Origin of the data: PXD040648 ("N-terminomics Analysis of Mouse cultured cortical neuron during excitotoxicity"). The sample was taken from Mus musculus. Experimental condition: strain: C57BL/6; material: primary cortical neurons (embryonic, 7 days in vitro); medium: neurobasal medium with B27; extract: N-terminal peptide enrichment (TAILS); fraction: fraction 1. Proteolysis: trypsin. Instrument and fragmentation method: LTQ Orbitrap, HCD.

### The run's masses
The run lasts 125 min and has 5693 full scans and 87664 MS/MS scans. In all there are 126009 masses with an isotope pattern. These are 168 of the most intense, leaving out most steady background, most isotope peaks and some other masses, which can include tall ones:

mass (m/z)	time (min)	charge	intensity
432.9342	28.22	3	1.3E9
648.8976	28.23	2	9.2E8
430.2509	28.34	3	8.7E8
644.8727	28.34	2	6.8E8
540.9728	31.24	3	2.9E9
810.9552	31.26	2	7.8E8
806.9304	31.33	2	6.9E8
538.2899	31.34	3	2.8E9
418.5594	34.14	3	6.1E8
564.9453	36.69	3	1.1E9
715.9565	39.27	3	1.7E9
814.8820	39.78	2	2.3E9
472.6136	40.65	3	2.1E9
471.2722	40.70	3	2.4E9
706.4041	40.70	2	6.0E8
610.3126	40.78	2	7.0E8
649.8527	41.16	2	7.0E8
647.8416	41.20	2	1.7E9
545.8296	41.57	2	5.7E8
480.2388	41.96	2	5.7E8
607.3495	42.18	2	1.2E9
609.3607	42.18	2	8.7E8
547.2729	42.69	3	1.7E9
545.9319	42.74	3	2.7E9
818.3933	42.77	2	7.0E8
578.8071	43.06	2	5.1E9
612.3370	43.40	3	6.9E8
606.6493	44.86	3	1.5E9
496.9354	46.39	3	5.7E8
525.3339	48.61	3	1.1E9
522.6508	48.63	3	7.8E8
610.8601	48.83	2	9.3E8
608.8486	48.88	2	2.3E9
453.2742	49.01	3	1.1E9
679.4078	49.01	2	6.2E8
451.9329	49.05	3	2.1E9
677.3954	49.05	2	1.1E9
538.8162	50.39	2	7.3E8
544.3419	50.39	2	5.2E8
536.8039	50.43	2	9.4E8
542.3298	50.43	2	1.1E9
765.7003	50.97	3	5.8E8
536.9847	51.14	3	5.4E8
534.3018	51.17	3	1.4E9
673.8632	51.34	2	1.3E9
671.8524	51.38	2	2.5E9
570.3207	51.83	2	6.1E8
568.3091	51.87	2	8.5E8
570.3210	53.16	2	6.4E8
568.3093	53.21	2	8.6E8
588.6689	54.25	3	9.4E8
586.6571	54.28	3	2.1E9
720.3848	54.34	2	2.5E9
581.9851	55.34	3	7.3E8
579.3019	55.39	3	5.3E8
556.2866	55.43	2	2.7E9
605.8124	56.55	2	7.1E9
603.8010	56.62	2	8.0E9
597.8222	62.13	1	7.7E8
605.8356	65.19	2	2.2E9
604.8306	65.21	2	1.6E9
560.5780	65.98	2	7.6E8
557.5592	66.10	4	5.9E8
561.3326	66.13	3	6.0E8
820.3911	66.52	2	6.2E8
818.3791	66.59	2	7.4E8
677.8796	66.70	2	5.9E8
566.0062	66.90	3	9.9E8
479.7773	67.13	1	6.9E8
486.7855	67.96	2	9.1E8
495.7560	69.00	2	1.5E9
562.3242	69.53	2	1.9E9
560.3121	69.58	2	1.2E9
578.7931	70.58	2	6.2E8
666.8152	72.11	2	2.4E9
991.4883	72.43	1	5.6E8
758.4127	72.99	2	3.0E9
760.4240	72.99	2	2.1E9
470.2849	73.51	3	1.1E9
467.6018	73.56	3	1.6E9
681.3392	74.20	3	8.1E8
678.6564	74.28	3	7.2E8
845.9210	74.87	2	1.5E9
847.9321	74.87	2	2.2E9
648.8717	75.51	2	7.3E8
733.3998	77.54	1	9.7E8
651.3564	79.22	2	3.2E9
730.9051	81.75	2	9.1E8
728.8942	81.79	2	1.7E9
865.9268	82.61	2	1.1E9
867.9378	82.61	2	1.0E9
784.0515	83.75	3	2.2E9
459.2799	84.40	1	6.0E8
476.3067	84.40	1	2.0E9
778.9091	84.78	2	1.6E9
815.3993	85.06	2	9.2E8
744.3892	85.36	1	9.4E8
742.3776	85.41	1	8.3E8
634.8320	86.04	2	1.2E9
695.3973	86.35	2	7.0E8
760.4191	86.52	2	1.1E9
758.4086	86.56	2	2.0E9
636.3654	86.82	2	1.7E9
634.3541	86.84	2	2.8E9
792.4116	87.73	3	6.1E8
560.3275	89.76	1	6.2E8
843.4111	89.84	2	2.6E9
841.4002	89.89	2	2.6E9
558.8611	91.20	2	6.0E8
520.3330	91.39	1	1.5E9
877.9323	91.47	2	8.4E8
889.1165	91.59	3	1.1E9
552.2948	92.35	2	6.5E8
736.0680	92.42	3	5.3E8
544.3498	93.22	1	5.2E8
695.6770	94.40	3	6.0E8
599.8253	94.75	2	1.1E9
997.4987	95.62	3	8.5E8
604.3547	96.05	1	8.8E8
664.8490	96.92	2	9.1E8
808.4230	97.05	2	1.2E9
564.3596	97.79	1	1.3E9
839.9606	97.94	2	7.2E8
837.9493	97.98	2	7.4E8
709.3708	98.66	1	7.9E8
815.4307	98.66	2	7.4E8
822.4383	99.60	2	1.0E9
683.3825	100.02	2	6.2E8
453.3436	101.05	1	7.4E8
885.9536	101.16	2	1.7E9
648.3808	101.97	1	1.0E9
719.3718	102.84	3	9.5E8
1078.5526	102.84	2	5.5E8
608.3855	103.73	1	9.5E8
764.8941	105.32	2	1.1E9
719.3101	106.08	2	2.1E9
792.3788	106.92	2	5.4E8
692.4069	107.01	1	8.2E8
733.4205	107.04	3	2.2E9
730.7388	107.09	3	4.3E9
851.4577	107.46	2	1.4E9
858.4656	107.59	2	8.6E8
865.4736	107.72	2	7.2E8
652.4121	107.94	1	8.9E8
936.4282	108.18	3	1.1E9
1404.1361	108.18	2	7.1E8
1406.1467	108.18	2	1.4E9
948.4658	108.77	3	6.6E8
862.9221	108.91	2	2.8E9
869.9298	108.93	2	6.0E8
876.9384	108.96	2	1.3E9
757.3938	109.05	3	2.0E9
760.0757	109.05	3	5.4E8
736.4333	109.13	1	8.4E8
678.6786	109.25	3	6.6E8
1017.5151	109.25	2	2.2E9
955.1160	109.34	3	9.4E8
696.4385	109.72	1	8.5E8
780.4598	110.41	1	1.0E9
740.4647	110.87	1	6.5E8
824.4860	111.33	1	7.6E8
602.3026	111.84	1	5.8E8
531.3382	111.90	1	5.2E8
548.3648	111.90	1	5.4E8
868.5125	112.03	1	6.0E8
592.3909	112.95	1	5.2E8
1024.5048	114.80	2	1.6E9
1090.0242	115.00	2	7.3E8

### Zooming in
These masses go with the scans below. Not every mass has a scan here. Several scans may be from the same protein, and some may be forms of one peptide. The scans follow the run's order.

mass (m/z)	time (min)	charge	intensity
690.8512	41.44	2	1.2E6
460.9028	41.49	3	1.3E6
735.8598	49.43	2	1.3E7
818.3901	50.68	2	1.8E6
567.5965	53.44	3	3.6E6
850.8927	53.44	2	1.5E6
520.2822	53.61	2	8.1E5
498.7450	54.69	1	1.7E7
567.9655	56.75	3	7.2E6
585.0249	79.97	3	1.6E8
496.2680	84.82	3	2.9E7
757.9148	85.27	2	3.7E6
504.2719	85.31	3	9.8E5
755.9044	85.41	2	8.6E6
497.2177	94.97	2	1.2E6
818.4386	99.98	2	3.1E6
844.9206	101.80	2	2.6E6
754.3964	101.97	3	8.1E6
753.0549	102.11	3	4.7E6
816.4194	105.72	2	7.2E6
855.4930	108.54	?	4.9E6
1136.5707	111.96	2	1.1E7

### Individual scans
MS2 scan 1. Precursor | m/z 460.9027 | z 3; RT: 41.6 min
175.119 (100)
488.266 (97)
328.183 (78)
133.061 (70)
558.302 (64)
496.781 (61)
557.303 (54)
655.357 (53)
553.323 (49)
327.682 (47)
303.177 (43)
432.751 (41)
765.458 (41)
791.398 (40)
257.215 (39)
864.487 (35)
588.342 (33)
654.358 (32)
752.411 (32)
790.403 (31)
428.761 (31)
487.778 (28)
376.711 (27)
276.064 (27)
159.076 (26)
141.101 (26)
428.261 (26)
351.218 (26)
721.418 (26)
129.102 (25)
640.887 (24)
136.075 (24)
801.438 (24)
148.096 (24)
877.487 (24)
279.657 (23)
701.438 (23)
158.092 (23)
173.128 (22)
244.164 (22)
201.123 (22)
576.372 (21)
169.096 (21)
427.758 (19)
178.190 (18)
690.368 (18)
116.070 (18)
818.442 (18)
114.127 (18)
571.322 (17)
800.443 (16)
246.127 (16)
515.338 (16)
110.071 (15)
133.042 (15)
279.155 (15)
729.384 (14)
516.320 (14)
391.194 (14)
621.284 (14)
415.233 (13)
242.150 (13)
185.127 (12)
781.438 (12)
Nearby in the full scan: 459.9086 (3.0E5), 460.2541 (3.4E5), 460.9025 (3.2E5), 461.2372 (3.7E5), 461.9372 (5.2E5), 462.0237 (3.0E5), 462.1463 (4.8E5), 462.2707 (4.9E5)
Likeliest peptide: DC(cam)IQYIK(me)E(me)QR - 0.90
Peak assignments:
| m/z | ion |
|---|---|
| 175.119 | y1 |
| 488.266 | y7-NH3 2+ |
| 496.781 | y7 2+ |
| 553.323 | y8 2+ |
| 303.177 | y2 |
| 432.751 | y6 2+ |
| 864.487 | y6 |
| 588.342 | y4 |
| 487.778 | y7-H2O 2+ |
| 276.064 | b2 |
| 351.218 | y5 2+ |
| 136.075 | imm Y |
| 701.438 | y5 |
| 158.092 | y1-NH3 |
| 571.322 | y4-NH3 |
| 133.042 | imm C(cam) |

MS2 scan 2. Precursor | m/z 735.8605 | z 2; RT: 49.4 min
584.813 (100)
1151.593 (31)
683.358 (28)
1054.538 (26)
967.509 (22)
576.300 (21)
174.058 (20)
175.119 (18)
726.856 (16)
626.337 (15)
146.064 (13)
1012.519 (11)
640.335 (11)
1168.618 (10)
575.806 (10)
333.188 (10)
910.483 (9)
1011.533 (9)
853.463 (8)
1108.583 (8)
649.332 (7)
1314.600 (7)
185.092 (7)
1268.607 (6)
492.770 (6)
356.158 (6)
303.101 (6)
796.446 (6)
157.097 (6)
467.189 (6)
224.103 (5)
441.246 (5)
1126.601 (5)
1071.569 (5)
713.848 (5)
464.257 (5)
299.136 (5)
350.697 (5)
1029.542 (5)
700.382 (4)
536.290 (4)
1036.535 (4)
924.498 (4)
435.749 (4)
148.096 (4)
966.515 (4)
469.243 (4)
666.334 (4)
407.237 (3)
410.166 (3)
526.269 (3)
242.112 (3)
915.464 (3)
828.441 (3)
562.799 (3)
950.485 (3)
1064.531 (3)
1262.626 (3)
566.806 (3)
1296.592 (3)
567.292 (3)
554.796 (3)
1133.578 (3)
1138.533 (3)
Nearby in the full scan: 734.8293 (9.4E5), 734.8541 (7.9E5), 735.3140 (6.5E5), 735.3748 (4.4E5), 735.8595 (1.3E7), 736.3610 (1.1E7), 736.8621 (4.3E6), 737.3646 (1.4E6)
Likeliest peptide: (ac)-MEPSGGGLGPGRGTR - 0.99
Peak assignments:
| m/z | ion |
|---|---|
| 584.813 | y13 2+ |
| 1151.593 | y13-NH3 |
| 683.358 | y7-NH3 |
| 1054.538 | y12-NH3 |
| 967.509 | y11-NH3 |
| 576.300 | y13-NH3 2+ |
| 174.058 | b1 |
| 175.119 | y1 |
| 726.856 | p-H2O 2+ |
| 626.337 | y6-NH3 |
| 146.064 | a1 |
| 640.335 | y14-H2O 2+ |
| 1168.618 | y13 |
| 575.806 | y13-H2O 2+ |
| 333.188 | y3 |
| 910.483 | y10-NH3 |
| 853.463 | y9-NH3 |
| 649.332 | y14 2+ |
| 185.092 | internal-PS |
| 1268.607 | a14 |
| 492.770 | y11 2+ |
| 356.158 | internal-PSGGG |
| 303.101 | b2 |
| 796.446 | y8-NH3 |
| 157.097 | internal-PS-CO |
| 224.103 | internal-PSG-H2O |
| 1071.569 | y12 |
| 464.257 | y10 2+ |
| 299.136 | internal-PSGG |
| 350.697 | y7 2+ |
| 700.382 | y7 |
| 536.290 | y12 2+ |
| 435.749 | y9 2+ |
| 966.515 | y11-H2O |
| 469.243 | internal-PSGGGL |
| 407.237 | y8 2+ |
| 242.112 | internal-PSG |
| 1296.592 | b14 |
| 1138.533 | b12 |

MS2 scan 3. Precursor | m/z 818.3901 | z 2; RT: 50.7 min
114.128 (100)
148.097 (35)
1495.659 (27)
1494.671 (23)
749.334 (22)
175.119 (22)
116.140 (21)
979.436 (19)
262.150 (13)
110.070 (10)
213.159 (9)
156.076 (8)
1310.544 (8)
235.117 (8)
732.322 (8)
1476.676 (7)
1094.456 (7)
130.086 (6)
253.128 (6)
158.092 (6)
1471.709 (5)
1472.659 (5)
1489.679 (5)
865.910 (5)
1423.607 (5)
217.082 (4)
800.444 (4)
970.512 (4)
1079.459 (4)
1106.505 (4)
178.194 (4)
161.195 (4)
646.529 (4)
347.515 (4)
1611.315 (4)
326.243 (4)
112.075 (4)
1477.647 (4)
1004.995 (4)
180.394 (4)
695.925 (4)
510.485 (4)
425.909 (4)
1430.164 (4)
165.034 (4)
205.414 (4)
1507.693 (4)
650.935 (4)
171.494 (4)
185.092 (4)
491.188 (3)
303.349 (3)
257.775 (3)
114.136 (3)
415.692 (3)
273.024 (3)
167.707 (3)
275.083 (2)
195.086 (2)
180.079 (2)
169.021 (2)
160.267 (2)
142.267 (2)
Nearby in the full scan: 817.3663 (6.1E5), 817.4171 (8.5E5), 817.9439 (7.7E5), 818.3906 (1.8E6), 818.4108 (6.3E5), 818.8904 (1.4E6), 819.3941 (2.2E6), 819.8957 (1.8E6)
Likeliest peptide: (me2)-LALSEDTEPSSSESR - 0.90
Peak assignments:
| m/z | ion |
|---|---|
| 114.128 | a1 |
| 1494.671 | y14 |
| 749.334 | y7 |
| 175.119 | y1 |
| 979.436 | y9 |
| 262.150 | y2 |
| 213.159 | b2 |
| 1310.544 | y12 |
| 732.322 | y7-NH3 |
| 1094.456 | y10 |
| 158.092 | y1-NH3 |
| 1423.607 | y13 |
| 217.082 | internal-SE |
| 326.243 | b3 |
| 1477.647 | y14-NH3 |
| 185.092 | internal-PS |

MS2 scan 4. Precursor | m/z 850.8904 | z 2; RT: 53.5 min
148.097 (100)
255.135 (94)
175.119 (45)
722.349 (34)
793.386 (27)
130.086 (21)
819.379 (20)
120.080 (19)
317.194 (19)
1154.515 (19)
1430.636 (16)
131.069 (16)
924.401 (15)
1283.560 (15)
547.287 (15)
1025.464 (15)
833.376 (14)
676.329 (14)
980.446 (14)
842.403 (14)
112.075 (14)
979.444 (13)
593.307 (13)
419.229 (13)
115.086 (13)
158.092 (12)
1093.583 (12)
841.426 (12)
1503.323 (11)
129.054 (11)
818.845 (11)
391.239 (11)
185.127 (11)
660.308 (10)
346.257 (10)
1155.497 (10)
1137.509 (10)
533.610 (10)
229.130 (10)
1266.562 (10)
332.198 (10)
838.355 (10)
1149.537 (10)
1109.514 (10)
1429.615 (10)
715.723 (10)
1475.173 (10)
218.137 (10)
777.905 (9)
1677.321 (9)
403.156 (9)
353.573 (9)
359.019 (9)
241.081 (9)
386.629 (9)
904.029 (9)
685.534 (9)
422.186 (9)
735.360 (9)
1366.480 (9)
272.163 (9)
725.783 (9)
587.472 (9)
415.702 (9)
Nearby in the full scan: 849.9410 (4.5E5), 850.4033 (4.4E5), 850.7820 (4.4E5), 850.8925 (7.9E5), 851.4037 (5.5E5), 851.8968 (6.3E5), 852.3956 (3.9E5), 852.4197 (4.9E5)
Likeliest peptide: DK(me2)FQETSDEFEAAR - 0.90
Peak assignments:
| m/z | ion |
|---|---|
| 255.135 | b2-NH3 |
| 175.119 | y1 |
| 722.349 | y6 |
| 793.386 | y13 2+ |
| 819.379 | y7-H2O |
| 120.080 | imm F |
| 317.194 | y3 |
| 1154.515 | y10 |
| 924.401 | y8 |
| 547.287 | b4 |
| 1025.464 | y9 |
| 676.329 | b5 |
| 980.446 | b8 13C |
| 979.444 | b8 |
| 593.307 | y5 |
| 419.229 | b3 |
| 158.092 | y1-NH3 |
| 391.239 | a3 |
| 229.130 | y2-NH3 |
| 1429.615 | y12 |
| 272.163 | b2 |

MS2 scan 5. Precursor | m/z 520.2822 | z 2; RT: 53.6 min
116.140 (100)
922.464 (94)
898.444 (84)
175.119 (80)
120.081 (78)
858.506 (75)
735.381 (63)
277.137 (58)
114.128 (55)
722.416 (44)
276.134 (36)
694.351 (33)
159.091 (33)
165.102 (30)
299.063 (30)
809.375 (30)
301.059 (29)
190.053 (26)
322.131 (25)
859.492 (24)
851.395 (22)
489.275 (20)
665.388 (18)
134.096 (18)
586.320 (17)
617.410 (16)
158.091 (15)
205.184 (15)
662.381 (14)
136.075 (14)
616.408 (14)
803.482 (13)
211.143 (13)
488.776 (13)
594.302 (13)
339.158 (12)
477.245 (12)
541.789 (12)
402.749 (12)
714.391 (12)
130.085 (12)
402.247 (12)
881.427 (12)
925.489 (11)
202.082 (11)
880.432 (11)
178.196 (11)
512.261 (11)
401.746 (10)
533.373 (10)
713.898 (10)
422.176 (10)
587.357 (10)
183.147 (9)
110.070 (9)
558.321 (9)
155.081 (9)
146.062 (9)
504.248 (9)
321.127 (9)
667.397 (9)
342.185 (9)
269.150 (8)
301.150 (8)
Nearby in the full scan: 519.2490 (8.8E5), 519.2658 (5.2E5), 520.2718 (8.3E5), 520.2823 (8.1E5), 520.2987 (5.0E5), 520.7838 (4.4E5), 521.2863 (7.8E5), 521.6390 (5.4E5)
Likeliest peptide: (me2)-LYPGSVYGR - 0.90
Peak assignments:
| m/z | ion |
|---|---|
| 898.444 | y8 |
| 175.119 | y1 |
| 735.381 | y7 |
| 114.128 | a1 |
| 158.091 | y1-NH3 |
| 136.075 | imm Y |
| 477.245 | y4-NH3 |
| 402.247 | b3 |
| 881.427 | y8-NH3 |
| 880.432 | y8-H2O |
| 504.248 | internal-PGSVY |

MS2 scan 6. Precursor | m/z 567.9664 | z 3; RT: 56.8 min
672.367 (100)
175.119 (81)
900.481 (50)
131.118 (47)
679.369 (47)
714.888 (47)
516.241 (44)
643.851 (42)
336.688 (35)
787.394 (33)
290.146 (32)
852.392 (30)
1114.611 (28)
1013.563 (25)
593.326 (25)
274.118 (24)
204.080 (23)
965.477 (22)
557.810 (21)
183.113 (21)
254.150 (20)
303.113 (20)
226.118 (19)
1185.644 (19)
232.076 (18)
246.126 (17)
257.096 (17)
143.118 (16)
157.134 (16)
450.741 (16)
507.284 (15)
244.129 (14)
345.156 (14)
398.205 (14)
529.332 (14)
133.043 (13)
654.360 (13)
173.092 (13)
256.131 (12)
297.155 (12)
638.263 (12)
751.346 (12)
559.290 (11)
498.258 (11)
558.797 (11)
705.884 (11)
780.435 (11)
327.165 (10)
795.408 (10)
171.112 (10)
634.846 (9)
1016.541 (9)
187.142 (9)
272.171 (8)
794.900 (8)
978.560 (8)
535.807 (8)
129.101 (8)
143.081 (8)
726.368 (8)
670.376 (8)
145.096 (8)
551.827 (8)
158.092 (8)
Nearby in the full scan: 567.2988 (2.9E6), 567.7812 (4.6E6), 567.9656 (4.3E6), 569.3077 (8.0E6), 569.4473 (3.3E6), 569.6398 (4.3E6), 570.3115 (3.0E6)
Likeliest peptide: LC(cam)AATATILDK(me2)PEDR - 0.90
Peak assignments:
| m/z | ion |
|---|---|
| 672.367 | y5 |
| 175.119 | y1 |
| 900.481 | y7 |
| 679.369 | y12 2+ |
| 714.888 | y13 2+ |
| 516.241 | y4 |
| 643.851 | y11 2+ |
| 336.688 | y5 2+ |
| 787.394 | y6 |
| 290.146 | y2 |
| 1114.611 | y9 |
| 1013.563 | y8 |
| 593.326 | y10 2+ |
| 274.118 | b2 |
| 204.080 | internal-C(cam)A-CO |
| 557.810 | y9 2+ |
| 303.113 | internal-C(cam)AA |
| 226.118 | internal-AAT-H2O |
| 1185.644 | y10 |
| 232.076 | internal-C(cam)A |
| 246.126 | a2 |
| 450.741 | y7 2+ |
| 507.284 | y8 2+ |
| 244.129 | internal-AAT |
| 345.156 | b3 |
| 133.043 | imm C(cam) |
| 654.360 | y5-H2O |
| 173.092 | internal-AT |
| 498.258 | internal-DK(me2)PE |
| 705.884 | y13-H2O 2+ |
| 795.408 | y14 2+ 13C |
| 634.846 | y11-H2O 2+ |
| 794.900 | y14 2+ |
| 143.081 | internal-AA |
| 145.096 | internal-AT-CO |
| 158.092 | y1-NH3 |

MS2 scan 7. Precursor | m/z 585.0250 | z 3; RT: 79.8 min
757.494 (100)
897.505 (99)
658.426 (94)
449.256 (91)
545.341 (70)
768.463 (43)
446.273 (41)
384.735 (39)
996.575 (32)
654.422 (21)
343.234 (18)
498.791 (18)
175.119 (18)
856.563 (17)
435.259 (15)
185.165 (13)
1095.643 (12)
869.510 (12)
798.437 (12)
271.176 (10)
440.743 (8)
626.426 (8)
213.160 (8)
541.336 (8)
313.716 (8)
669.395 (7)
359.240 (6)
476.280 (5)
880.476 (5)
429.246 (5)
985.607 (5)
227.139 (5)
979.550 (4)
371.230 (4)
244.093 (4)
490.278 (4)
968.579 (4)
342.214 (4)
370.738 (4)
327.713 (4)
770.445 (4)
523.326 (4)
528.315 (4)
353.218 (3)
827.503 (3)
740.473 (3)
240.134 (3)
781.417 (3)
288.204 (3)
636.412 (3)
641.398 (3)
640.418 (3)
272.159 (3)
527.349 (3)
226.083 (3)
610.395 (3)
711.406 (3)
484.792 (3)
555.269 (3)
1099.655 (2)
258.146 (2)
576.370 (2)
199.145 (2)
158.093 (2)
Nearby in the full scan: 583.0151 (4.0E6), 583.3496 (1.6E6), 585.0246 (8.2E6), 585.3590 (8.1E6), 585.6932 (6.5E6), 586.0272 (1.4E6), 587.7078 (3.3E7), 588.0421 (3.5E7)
Likeliest peptide: (me2)-DAVK(me2)ALNK(me2)TTPLLER - 0.30
Peak assignments:
| m/z | ion |
|---|---|
| 768.463 | b7 |
| 384.735 | b7 2+ |
| 654.422 | b6 |
| 175.119 | y1 |
| 626.426 | a6 |
| 541.336 | b5 |
| 985.607 | y8 |
| 227.139 | b4-NH3 2+ |
| 968.579 | y8-NH3 |
| 327.713 | b6 2+ |
| 523.326 | b5-H2O |
| 740.473 | a7 |
| 636.412 | b6-H2O |
| 711.406 | y6-NH3 |
| 484.792 | y8-NH3 2+ |
| 1099.655 | y9 |
| 158.093 | y1-NH3 |

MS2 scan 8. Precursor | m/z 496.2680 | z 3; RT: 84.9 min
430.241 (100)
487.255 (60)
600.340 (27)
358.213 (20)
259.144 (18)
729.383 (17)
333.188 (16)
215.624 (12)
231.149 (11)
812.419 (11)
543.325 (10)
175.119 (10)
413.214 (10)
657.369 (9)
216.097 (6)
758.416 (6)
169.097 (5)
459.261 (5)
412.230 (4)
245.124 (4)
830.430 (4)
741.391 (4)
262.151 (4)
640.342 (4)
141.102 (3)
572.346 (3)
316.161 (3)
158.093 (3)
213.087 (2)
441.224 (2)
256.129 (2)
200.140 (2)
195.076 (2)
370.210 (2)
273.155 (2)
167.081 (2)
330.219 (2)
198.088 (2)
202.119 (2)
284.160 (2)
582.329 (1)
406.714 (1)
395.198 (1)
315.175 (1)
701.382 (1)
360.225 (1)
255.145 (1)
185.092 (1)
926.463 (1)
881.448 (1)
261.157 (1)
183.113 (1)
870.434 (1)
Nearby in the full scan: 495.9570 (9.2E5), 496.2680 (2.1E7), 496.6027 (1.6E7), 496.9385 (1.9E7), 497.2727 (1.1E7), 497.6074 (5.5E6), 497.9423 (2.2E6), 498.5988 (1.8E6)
Likeliest peptide: not identified

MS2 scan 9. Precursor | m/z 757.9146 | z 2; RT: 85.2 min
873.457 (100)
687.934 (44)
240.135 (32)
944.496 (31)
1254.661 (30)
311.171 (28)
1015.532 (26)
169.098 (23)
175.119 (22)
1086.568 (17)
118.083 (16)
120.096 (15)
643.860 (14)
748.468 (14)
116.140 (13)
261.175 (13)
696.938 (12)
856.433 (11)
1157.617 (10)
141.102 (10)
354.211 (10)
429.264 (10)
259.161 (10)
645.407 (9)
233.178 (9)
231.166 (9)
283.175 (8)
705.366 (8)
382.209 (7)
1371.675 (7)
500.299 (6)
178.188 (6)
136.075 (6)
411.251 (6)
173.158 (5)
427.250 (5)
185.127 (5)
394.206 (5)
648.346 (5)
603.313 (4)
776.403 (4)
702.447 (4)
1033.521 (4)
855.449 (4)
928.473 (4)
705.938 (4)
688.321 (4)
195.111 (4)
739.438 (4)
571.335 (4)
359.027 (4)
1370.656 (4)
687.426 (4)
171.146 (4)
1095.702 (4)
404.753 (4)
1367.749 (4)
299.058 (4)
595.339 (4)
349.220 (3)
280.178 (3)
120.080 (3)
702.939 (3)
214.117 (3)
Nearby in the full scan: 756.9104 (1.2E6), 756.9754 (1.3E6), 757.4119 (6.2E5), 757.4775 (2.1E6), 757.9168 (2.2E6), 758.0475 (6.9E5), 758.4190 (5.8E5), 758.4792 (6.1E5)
Likeliest peptide: (me2+4)-DLPAAAAPAGPASFAR - 0.90
Peak assignments:
| m/z | ion |
|---|---|
| 873.457 | y9 |
| 240.135 | internal-PAA |
| 944.496 | y10 |
| 1254.661 | y14 |
| 311.171 | internal-PAAA |
| 1015.532 | y11 |
| 169.098 | internal-PA |
| 175.119 | y1 |
| 1086.568 | y12 |
| 120.096 | a1 |
| 261.175 | b2 |
| 856.433 | y9-NH3 |
| 1157.617 | y13 |
| 141.102 | internal-PA-CO |
| 429.264 | b4 |
| 233.178 | a2 |
| 705.366 | y7 |
| 382.209 | internal-PAAAA |
| 500.299 | b5 |
| 411.251 | b4-H2O |
| 394.206 | internal-PAGPA |
| 648.346 | y6 |
| 776.403 | y8 |
| 855.449 | y9-H2O |
| 739.438 | b8 |
| 571.335 | b6 |
| 1367.749 | y15 |
| 120.080 | imm F |
| 214.117 | internal-AAA |

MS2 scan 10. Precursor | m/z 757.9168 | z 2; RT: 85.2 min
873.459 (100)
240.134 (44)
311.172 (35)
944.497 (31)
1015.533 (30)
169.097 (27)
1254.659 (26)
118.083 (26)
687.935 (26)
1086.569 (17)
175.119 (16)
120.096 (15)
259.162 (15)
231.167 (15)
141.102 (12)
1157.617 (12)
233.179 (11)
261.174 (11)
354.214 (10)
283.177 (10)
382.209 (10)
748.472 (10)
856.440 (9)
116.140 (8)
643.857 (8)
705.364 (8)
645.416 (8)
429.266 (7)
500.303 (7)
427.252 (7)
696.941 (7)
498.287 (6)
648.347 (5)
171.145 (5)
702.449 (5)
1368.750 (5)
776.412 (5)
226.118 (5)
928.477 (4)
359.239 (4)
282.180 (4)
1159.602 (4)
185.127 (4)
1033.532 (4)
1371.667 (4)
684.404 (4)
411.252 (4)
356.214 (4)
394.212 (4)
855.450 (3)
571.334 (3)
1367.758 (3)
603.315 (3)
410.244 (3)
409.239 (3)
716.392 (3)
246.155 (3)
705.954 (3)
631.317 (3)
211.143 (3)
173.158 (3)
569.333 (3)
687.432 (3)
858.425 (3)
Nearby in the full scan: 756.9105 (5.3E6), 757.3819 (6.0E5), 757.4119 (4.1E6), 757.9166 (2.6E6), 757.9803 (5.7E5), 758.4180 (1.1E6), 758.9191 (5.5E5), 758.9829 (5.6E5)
The same precursor as scan 9 and at about the same time. Shared peaks include that scan's y8, y9, y10, y11, y12, y13, y14 and y15.
Likeliest peptide: (me2+4)-DLPAAAAPAGPASFAR - 0.90
Peak assignments:
| m/z | ion |
|---|---|
| 873.459 | y9 |
| 240.134 | internal-PAA |
| 311.172 | internal-PAAA |
| 944.497 | y10 |
| 1015.533 | y11 |
| 169.097 | internal-PA |
| 1254.659 | y14 |
| 1086.569 | y12 |
| 175.119 | y1 |
| 120.096 | a1 |
| 141.102 | internal-PA-CO |
| 1157.617 | y13 |
| 233.179 | a2 |
| 261.174 | b2 |
| 382.209 | internal-PAAAA |
| 856.440 | y9-NH3 |
| 705.364 | y7 |
| 429.266 | b4 |
| 500.303 | b5 |
| 648.347 | y6 |
| 1368.750 | y15 13C |
| 776.412 | y8 |
| 226.118 | internal-PAG |
| 282.180 | internal-LPA |
| 411.252 | b4-H2O |
| 394.212 | internal-PAGPA |
| 855.450 | y9-H2O |
| 571.334 | b6 |
| 1367.758 | y15 |
| 246.155 | y2 |
| 631.317 | y6-NH3 |
| 211.143 | internal-LP |

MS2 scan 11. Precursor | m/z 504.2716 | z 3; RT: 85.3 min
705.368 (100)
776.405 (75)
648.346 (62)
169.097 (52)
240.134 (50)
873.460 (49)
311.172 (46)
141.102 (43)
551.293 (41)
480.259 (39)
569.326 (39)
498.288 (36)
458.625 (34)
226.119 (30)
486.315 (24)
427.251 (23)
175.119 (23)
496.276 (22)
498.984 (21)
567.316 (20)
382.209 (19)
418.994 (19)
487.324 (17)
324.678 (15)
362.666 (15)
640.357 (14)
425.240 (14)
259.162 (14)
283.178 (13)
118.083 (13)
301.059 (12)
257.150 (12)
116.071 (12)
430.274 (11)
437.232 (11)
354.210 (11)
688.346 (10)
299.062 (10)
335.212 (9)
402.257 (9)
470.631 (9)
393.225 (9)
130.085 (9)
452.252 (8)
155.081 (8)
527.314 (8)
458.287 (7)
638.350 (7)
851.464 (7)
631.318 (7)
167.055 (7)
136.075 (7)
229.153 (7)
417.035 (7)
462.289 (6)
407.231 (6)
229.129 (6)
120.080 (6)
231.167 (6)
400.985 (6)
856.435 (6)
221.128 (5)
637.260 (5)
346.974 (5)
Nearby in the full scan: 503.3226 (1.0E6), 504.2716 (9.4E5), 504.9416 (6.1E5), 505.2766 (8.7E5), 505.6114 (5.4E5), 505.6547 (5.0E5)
Compared with scan 9, the neutral mass is about 4.02 Da lighter. The peaks in common include that scan's y1, y6, y7, y8 and y9. Shifted by that mass: scan 9's b2 to 257.150, b4 to 425.240, b5 to 496.276, b6 to 567.316.
Likeliest peptide: (me2)-DLPAAAAPAGPASFAR - 0.90
Peak assignments:
| m/z | ion |
|---|---|
| 705.368 | y7 |
| 776.405 | y8 |
| 648.346 | y6 |
| 169.097 | internal-PA |
| 240.134 | internal-PAA |
| 873.460 | y9 |
| 311.172 | internal-PAAA |
| 141.102 | internal-PA-CO |
| 551.293 | y5 |
| 480.259 | y4 |
| 226.119 | internal-PAG |
| 175.119 | y1 |
| 496.276 | b5 |
| 567.316 | b6 |
| 382.209 | internal-PAAAA |
| 324.678 | y6 2+ |
| 425.240 | b4 |
| 257.150 | b2 |
| 116.071 | a1 |
| 437.232 | y9 2+ |
| 688.346 | y7-NH3 |
| 393.225 | y3 |
| 155.081 | internal-GP |
| 638.350 | b7 |
| 631.318 | y6-NH3 |
| 229.153 | a2 |
| 407.231 | b4-H2O |
| 229.129 | y2-NH3 |
| 120.080 | imm F |
| 856.435 | y9-NH3 |

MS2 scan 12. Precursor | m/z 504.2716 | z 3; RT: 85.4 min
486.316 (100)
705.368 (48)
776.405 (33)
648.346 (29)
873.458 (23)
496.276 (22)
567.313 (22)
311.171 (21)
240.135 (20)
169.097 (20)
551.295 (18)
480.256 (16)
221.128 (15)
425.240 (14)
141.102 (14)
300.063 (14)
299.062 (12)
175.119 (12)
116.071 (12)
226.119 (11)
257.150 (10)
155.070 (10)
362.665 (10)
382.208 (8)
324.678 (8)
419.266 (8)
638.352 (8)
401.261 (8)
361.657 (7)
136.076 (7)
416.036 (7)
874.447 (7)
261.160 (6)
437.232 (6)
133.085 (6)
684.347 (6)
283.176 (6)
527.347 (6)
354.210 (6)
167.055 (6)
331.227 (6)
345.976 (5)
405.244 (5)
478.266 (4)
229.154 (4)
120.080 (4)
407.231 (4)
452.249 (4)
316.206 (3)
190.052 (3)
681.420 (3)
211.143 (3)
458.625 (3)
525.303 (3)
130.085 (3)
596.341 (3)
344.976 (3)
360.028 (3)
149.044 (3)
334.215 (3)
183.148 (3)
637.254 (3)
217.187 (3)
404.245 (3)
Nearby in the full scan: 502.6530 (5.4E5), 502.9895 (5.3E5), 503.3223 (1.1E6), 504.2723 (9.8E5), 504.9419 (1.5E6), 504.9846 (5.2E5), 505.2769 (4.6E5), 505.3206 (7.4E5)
The same precursor as scan 11 and at about the same time. Shared peaks include that scan's y4, y5, y6, y6 2+, y7, y8, y9 and y9 2+.
Likeliest peptide: (me2)-DLPAAAAPAGPASFAR - 0.90
Peak assignments:
| m/z | ion |
|---|---|
| 705.368 | y7 |
| 776.405 | y8 |
| 648.346 | y6 |
| 873.458 | y9 |
| 496.276 | b5 |
| 567.313 | b6 |
| 311.171 | internal-PAAA |
| 240.135 | internal-PAA |
| 169.097 | internal-PA |
| 551.295 | y5 |
| 480.256 | y4 |
| 425.240 | b4 |
| 141.102 | internal-PA-CO |
| 175.119 | y1 |
| 116.071 | a1 |
| 226.119 | internal-PAG |
| 257.150 | b2 |
| 382.208 | internal-PAAAA |
| 324.678 | y6 2+ |
| 638.352 | b7 |
| 437.232 | y9 2+ |
| 478.266 | b5-H2O |
| 229.154 | a2 |
| 120.080 | imm F |
| 407.231 | b4-H2O |
| 211.143 | internal-LP |
| 183.148 | internal-LP-CO |

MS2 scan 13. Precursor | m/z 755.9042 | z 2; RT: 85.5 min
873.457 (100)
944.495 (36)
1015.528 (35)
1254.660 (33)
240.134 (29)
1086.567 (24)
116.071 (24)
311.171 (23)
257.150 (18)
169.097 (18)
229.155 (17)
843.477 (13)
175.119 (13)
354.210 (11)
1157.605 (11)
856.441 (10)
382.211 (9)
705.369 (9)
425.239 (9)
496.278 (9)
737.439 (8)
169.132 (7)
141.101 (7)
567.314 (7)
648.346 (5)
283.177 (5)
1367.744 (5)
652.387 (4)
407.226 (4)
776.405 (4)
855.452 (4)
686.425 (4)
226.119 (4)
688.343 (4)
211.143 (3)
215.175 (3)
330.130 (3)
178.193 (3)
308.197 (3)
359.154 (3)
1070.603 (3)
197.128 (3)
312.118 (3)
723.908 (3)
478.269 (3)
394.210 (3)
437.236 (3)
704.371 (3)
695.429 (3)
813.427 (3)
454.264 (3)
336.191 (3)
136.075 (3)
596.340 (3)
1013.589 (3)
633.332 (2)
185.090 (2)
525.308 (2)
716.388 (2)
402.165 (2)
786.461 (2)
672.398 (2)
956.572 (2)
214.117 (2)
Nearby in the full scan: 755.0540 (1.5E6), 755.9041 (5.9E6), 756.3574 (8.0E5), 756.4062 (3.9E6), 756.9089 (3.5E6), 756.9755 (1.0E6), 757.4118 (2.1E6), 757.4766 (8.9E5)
The same neutral mass as scan 11, at another charge and at about the same time. Shared peaks include scan 11's b5, b6, y1, y6, y7, y8, y9 and y9 2+.
Likeliest peptide: (me2)-DLPAAAAPAGPASFAR - 0.90
Peak assignments:
| m/z | ion |
|---|---|
| 873.457 | y9 |
| 944.495 | y10 |
| 1015.528 | y11 |
| 1254.660 | y14 |
| 240.134 | internal-PAA |
| 1086.567 | y12 |
| 116.071 | a1 |
| 311.171 | internal-PAAA |
| 257.150 | b2 |
| 169.097 | internal-PA |
| 229.155 | a2 |
| 175.119 | y1 |
| 1157.605 | y13 |
| 382.211 | internal-PAAAA |
| 705.369 | y7 |
| 425.239 | b4 |
| 496.278 | b5 |
| 141.101 | internal-PA-CO |
| 567.314 | b6 |
| 648.346 | y6 |
| 1367.744 | y15 |
| 407.226 | b4-H2O |
| 776.405 | y8 |
| 855.452 | y9-H2O |
| 226.119 | internal-PAG |
| 688.343 | y7-NH3 |
| 211.143 | internal-LP |
| 478.269 | b5-H2O |
| 394.210 | internal-PAGPA |
| 437.236 | y9 2+ |
| 336.191 | b3-H2O |
| 214.117 | internal-AAA |

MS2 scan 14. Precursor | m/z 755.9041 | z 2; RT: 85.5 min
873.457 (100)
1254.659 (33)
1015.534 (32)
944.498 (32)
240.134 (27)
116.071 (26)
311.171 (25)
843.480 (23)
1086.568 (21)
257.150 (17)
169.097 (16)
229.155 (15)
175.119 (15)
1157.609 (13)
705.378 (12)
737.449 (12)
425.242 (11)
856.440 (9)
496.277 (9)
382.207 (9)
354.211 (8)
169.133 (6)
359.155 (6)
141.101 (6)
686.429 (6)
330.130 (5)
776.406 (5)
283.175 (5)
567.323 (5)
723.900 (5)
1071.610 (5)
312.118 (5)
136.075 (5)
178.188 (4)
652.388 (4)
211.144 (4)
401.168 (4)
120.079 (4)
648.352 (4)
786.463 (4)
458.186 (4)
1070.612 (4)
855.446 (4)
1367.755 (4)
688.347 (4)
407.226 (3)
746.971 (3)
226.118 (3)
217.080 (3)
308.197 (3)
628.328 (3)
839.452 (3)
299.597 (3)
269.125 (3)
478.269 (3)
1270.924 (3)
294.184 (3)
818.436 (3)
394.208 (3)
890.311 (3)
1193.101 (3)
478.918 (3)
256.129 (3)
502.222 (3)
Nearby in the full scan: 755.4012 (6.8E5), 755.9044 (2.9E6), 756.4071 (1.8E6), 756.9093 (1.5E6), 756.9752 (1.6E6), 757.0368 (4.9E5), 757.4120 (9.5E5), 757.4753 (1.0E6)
The same precursor as scan 13 and at about the same time. Recurring here: scan 13's y8, y9, y10, y11, y12, y13, y14 and y15.
Likeliest peptide: (me2)-DLPAAAAPAGPASFAR - 0.90
Peak assignments:
| m/z | ion |
|---|---|
| 873.457 | y9 |
| 1254.659 | y14 |
| 1015.534 | y11 |
| 944.498 | y10 |
| 240.134 | internal-PAA |
| 116.071 | a1 |
| 311.171 | internal-PAAA |
| 1086.568 | y12 |
| 257.150 | b2 |
| 169.097 | internal-PA |
| 229.155 | a2 |
| 175.119 | y1 |
| 1157.609 | y13 |
| 705.378 | y7 |
| 425.242 | b4 |
| 856.440 | y9-NH3 |
| 496.277 | b5 |
| 382.207 | internal-PAAAA |
| 141.101 | internal-PA-CO |
| 776.406 | y8 |
| 567.323 | b6 |
| 211.144 | internal-LP |
| 120.079 | imm F |
| 648.352 | y6 |
| 855.446 | y9-H2O |
| 1367.755 | y15 |
| 688.347 | y7-NH3 |
| 407.226 | b4-H2O |
| 226.118 | internal-PAG |
| 478.269 | b5-H2O |
| 394.208 | internal-PAGPA |
| 256.129 | internal-PAS |

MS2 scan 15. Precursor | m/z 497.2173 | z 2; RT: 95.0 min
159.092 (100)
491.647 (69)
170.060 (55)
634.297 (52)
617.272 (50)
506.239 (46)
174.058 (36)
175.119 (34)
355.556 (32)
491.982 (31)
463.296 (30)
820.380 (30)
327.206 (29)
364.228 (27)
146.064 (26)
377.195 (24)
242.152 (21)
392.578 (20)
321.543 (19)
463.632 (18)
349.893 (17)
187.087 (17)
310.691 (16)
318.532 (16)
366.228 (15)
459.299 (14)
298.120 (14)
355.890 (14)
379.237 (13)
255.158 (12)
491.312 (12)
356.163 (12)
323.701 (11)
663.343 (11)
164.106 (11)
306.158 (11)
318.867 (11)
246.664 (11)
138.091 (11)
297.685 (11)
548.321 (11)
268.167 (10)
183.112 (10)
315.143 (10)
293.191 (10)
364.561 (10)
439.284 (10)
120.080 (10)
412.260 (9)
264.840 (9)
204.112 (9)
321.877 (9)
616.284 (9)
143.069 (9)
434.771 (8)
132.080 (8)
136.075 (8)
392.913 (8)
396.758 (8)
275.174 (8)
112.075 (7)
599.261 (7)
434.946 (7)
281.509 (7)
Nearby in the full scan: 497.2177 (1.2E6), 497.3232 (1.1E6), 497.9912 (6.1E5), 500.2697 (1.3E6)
Likeliest peptide: (ac)-MWQEAMR - 0.99
Peak assignments:
| m/z | ion |
|---|---|
| 159.092 | imm W |
| 634.297 | y5 |
| 617.272 | y5-NH3 |
| 506.239 | y4 |
| 174.058 | b1 |
| 175.119 | y1 |
| 820.380 | y6 |
| 146.064 | a1 |
| 377.195 | y3 |
| 306.158 | y2 |
| 616.284 | y5-H2O |

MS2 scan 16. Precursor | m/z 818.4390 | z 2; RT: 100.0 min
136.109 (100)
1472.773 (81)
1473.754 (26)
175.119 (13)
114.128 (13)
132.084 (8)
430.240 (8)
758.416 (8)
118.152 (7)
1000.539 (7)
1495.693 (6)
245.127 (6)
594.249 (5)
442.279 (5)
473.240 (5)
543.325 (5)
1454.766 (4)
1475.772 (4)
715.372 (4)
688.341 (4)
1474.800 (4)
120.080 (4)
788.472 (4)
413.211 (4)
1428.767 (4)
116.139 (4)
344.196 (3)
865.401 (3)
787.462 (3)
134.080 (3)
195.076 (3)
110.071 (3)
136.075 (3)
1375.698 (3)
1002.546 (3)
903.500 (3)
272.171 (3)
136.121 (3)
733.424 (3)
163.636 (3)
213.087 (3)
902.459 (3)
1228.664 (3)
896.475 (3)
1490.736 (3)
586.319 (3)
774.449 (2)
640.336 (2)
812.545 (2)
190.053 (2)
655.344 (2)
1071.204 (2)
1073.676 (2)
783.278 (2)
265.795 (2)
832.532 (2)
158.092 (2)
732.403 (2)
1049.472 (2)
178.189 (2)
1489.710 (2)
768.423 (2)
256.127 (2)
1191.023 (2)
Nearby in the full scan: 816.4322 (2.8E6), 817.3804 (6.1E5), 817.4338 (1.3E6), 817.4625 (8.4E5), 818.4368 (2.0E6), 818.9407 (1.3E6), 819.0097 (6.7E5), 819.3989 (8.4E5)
Likeliest peptide: (me2+4)-MPFVELETNLPASR - 0.90
Peak assignments:
| m/z | ion |
|---|---|
| 136.109 | a1 |
| 1472.773 | y13 |
| 175.119 | y1 |
| 430.240 | y4 |
| 758.416 | y7 |
| 1000.539 | y9 |
| 245.127 | y2-NH3 |
| 473.240 | internal-PFVE |
| 543.325 | y5 |
| 1454.766 | y13-H2O |
| 120.080 | imm F |
| 413.211 | y4-NH3 |
| 344.196 | internal-PFV |
| 1228.664 | y11 |
| 586.319 | internal-PFVEL |
| 640.336 | y6-NH3 |
| 158.092 | y1-NH3 |
| 256.127 | internal-PAS |

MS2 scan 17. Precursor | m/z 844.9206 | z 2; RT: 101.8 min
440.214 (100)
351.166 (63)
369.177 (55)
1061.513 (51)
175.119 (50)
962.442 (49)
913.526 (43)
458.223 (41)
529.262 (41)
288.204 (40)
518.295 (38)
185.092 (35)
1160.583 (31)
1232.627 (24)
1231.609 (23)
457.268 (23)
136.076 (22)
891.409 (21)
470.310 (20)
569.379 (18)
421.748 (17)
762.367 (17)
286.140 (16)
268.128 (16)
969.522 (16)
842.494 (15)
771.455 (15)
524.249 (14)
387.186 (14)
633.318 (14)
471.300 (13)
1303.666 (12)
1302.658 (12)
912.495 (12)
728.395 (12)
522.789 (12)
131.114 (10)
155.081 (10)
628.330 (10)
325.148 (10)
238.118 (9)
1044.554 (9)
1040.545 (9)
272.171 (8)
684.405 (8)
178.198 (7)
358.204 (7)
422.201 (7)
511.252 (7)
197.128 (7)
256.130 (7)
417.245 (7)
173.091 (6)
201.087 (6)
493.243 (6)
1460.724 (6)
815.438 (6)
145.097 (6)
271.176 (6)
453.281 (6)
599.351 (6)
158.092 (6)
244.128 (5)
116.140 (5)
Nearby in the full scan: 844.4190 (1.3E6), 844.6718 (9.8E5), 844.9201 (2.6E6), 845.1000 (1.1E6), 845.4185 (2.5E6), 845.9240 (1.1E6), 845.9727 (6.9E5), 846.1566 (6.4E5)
Likeliest peptide: (ac)-AATTAAVVAEEDTELR - 0.99
Peak assignments:
| m/z | ion |
|---|---|
| 440.214 | b5-H2O |
| 369.177 | b4-H2O |
| 1061.513 | y9 |
| 175.119 | y1 |
| 962.442 | y8 |
| 458.223 | b5 |
| 529.262 | b6 |
| 288.204 | y2 |
| 518.295 | y4 |
| 185.092 | b2 |
| 1160.583 | y10 |
| 1231.609 | y11 |
| 891.409 | y7 |
| 762.367 | y6 |
| 286.140 | b3 |
| 268.128 | b3-H2O |
| 387.186 | b4 |
| 633.318 | y5 |
| 1303.666 | y12 13C |
| 1302.658 | y12 |
| 155.081 | internal-AT-H2O |
| 628.330 | b7 |
| 511.252 | b6-H2O |
| 417.245 | y3 |
| 173.091 | internal-AT |
| 201.087 | internal-AE |
| 145.097 | internal-AT-CO |
| 271.176 | y2-NH3 |
| 158.092 | y1-NH3 |
| 244.128 | internal-TAA |

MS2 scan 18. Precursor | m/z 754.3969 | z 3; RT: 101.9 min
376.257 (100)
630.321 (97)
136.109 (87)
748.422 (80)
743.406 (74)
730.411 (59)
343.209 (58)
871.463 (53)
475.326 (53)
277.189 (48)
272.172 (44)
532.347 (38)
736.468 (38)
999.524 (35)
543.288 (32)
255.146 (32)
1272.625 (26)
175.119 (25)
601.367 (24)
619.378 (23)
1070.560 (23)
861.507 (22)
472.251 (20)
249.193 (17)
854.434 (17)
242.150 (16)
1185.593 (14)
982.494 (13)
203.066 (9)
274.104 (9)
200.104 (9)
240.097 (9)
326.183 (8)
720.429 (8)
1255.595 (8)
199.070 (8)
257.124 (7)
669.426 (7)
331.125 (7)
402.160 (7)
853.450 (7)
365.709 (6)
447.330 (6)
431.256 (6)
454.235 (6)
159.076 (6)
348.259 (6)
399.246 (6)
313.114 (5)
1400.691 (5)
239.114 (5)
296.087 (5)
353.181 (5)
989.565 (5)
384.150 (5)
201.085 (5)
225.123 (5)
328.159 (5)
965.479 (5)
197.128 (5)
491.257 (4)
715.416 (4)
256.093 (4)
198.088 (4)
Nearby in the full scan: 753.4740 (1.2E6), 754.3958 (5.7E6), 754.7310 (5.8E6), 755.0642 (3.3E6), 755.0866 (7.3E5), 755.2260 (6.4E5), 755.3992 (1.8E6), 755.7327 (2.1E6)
Likeliest peptide: (me2+4)-MLVVGSELQSDAQQLSAEAPR - 0.90
Peak assignments:
| m/z | ion |
|---|---|
| 376.257 | b3 |
| 630.321 | y6 |
| 136.109 | a1 |
| 748.422 | b7 |
| 743.406 | y7 |
| 730.411 | b7-H2O |
| 343.209 | y3 |
| 871.463 | y8 |
| 475.326 | b4 |
| 277.189 | b2 |
| 272.172 | y2 |
| 532.347 | b5 |
| 999.524 | y9 |
| 543.288 | y5 |
| 255.146 | y2-NH3 |
| 1272.625 | y12 |
| 175.119 | y1 |
| 601.367 | b6-H2O |
| 619.378 | b6 |
| 1070.560 | y10 |
| 861.507 | b8 |
| 472.251 | y4 |
| 249.193 | a2 |
| 854.434 | y8-NH3 |
| 242.150 | internal-LQ |
| 1185.593 | y11 |
| 982.494 | y9-NH3 |
| 203.066 | internal-SD |
| 274.104 | internal-GSE |
| 200.104 | internal-AQ |
| 326.183 | y3-NH3 |
| 720.429 | a7 |
| 1255.595 | y12-NH3 |
| 257.124 | internal-QQ |
| 331.125 | internal-QSD |
| 402.160 | internal-QSDA |
| 853.450 | y8-H2O |
| 447.330 | a4 |
| 159.076 | internal-SA |
| 348.259 | a3 |
| 313.114 | internal-QSD-H2O |
| 1400.691 | y13 |
| 989.565 | b9 |
| 201.085 | internal-AE |
| 328.159 | internal-AQQ |
| 491.257 | y9-H2O 2+ |
| 256.093 | internal-GSE-H2O |

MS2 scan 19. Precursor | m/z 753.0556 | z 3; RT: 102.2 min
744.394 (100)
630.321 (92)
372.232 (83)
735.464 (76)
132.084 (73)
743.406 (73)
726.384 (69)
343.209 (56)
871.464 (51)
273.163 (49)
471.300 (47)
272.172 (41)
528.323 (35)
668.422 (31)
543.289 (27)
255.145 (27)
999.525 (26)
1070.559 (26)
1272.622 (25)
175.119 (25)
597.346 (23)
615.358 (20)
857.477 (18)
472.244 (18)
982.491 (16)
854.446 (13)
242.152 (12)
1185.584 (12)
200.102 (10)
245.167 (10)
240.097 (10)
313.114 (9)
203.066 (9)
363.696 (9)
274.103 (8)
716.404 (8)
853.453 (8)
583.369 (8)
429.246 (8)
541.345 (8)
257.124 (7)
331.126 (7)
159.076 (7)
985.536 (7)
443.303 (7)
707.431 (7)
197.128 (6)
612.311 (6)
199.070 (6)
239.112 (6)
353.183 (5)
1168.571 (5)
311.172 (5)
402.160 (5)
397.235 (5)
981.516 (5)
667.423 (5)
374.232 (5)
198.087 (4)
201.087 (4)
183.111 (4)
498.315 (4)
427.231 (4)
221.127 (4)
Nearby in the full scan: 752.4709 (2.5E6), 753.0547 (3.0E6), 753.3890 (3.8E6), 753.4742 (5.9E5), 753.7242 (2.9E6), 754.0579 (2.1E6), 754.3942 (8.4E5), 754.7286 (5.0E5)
Compared with scan 18, the neutral mass is about 4.02 Da lighter. The peaks in common include that scan's y5, y6, y7, y8, y9, y10, y11 and y12. Moved by the same mass: that scan's b2 to 273.163, b3 to 372.232, b4 to 471.300, b5 to 528.323, b6 to 615.358.
Likeliest peptide: (me2)-MLVVGSELQSDAQQLSAEAPR - 0.90
Peak assignments:
| m/z | ion |
|---|---|
| 744.394 | b7 |
| 630.321 | y6 |
| 372.232 | b3 |
| 132.084 | a1 |
| 743.406 | y7 |
| 726.384 | b7-H2O |
| 343.209 | y3 |
| 871.464 | y8 |
| 273.163 | b2 |
| 471.300 | b4 |
| 272.172 | y2 |
| 528.323 | b5 |
| 543.289 | y5 |
| 255.145 | y2-NH3 |
| 999.525 | y9 |
| 1070.559 | y10 |
| 1272.622 | y12 |
| 175.119 | y1 |
| 597.346 | b6-H2O |
| 615.358 | b6 |
| 857.477 | b8 |
| 982.491 | y9-NH3 |
| 854.446 | y8-NH3 |
| 242.152 | internal-LQ |
| 1185.584 | y11 |
| 200.102 | internal-AQ |
| 245.167 | a2 |
| 313.114 | internal-QSD-H2O |
| 203.066 | internal-SD |
| 363.696 | y7-NH3 2+ |
| 274.103 | internal-GSE |
| 716.404 | a7 |
| 853.453 | y8-H2O |
| 257.124 | internal-QQ |
| 331.126 | internal-QSD |
| 159.076 | internal-SA |
| 985.536 | b9 |
| 443.303 | a4 |
| 612.311 | y6-H2O |
| 1168.571 | y11-NH3 |
| 402.160 | internal-QSDA |
| 981.516 | y9-H2O |
| 201.087 | internal-AE |
| 427.231 | y8-H2O 2+ |

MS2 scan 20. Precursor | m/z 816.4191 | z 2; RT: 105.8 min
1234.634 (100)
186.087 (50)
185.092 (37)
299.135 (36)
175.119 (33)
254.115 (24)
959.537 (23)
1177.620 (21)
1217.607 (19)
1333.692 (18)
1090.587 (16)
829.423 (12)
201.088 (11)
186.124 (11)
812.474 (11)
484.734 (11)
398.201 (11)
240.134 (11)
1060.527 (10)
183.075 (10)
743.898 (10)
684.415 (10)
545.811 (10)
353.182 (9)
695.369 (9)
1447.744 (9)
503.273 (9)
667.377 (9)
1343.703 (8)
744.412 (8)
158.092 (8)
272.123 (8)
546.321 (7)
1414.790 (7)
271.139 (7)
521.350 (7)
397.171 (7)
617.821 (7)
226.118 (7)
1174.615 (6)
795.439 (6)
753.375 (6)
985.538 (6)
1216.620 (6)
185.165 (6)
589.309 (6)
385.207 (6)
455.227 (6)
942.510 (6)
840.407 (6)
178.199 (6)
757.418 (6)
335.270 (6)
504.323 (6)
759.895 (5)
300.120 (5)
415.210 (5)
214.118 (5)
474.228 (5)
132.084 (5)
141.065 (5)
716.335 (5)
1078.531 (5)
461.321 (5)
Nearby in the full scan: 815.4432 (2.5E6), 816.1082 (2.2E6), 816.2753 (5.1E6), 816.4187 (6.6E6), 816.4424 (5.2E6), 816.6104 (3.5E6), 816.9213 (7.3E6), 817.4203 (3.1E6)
Likeliest peptide: unassigned

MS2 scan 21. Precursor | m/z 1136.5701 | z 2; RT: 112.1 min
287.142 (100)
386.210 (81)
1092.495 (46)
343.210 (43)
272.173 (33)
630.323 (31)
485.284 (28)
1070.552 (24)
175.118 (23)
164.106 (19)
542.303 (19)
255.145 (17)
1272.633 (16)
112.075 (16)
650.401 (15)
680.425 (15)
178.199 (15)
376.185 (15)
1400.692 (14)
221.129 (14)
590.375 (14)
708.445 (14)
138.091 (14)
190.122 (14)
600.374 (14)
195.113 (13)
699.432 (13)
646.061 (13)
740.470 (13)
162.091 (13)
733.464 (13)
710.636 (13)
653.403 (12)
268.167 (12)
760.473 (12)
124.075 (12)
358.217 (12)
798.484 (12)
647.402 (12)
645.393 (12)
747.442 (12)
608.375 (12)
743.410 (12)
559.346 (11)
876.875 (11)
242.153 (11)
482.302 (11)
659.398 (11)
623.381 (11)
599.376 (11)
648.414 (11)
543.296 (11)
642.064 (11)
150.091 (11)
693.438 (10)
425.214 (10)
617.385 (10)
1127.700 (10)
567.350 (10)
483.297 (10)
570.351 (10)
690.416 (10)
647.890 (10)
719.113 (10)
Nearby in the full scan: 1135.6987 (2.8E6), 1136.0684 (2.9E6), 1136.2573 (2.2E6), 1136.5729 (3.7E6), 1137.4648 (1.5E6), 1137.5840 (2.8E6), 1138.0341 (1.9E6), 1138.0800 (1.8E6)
Likeliest peptide: (carb)-MLVVGSELQSDAQQLSAEAPR - 0.30
Peak assignments:
| m/z | ion |
|---|---|
| 343.210 | y3 |
| 272.173 | y2 |
| 630.323 | b6 |
| 1070.552 | y10 |
| 175.118 | y1 |
| 255.145 | y2-NH3 |
| 1272.633 | y12 |
| 1400.692 | y13 |
| 743.410 | y7 |
| 543.296 | b5 |

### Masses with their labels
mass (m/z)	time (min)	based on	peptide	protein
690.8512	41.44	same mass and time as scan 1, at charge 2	DC(cam)IQYIK(me)E(me)QR	Smc1a
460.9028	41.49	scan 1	DC(cam)IQYIK(me)E(me)QR	Smc1a
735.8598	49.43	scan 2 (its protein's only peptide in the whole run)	(ac)-MEPSGGGLGPGRGTR	Diaph1 (rests on one peptide)
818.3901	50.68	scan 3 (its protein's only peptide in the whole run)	(me2)-LALSEDTEPSSSESR	Fam171a2 (rests on one peptide)
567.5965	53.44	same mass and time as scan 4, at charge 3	DK(me2)FQETSDEFEAAR	Smc1a
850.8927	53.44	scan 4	DK(me2)FQETSDEFEAAR	Smc1a
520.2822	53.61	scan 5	(me2)-LYPGSVYGR	Smc1a
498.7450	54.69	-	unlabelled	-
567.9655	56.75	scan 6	LC(cam)AATATILDK(me2)PEDR	Ddt
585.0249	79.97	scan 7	(me2)-DAVK(me2)ALNK(me2)TTPLLER (only a guess)	Ptpra, if the peptide is right
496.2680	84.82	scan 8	unlabelled	-
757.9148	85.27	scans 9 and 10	(me2+4)-DLPAAAAPAGPASFAR	Pgls
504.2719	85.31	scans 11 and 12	(me2)-DLPAAAAPAGPASFAR	Pgls
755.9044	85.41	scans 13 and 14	(me2)-DLPAAAAPAGPASFAR	Pgls
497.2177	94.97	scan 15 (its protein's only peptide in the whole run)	(ac)-MWQEAMR	Adcy2 (rests on one peptide)
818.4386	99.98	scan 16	(me2+4)-MPFVELETNLPASR	Ddt
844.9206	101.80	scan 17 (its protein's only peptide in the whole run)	(ac)-AATTAAVVAEEDTELR	Tagap1 (or a close relative) (rests on one peptide)
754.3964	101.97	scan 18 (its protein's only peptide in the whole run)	(me2+4)-MLVVGSELQSDAQQLSAEAPR	Tyms (rests on one peptide)
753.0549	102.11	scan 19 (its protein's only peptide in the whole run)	(me2)-MLVVGSELQSDAQQLSAEAPR	Tyms (rests on one peptide)
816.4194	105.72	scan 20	unlabelled	-
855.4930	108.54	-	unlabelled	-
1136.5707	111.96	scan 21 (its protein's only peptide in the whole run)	(carb)-MLVVGSELQSDAQQLSAEAPR (only a guess)	Tyms, if the peptide is right (rests on one peptide)

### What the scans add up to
- Scans 1, 4 and 5: 3 peptides of Structural maintenance of chromosomes protein 1A (Smc1a, Q9CU62). These scans cover residues 510-518, 555-564 and 1036-1049 of its 1233 residues.
- Scans 6 and 16: 2 peptides of D-dopachrome decarboxylase (Ddt, O35215). These scans cover residues 1-14 and 23-37 of its 118 residues.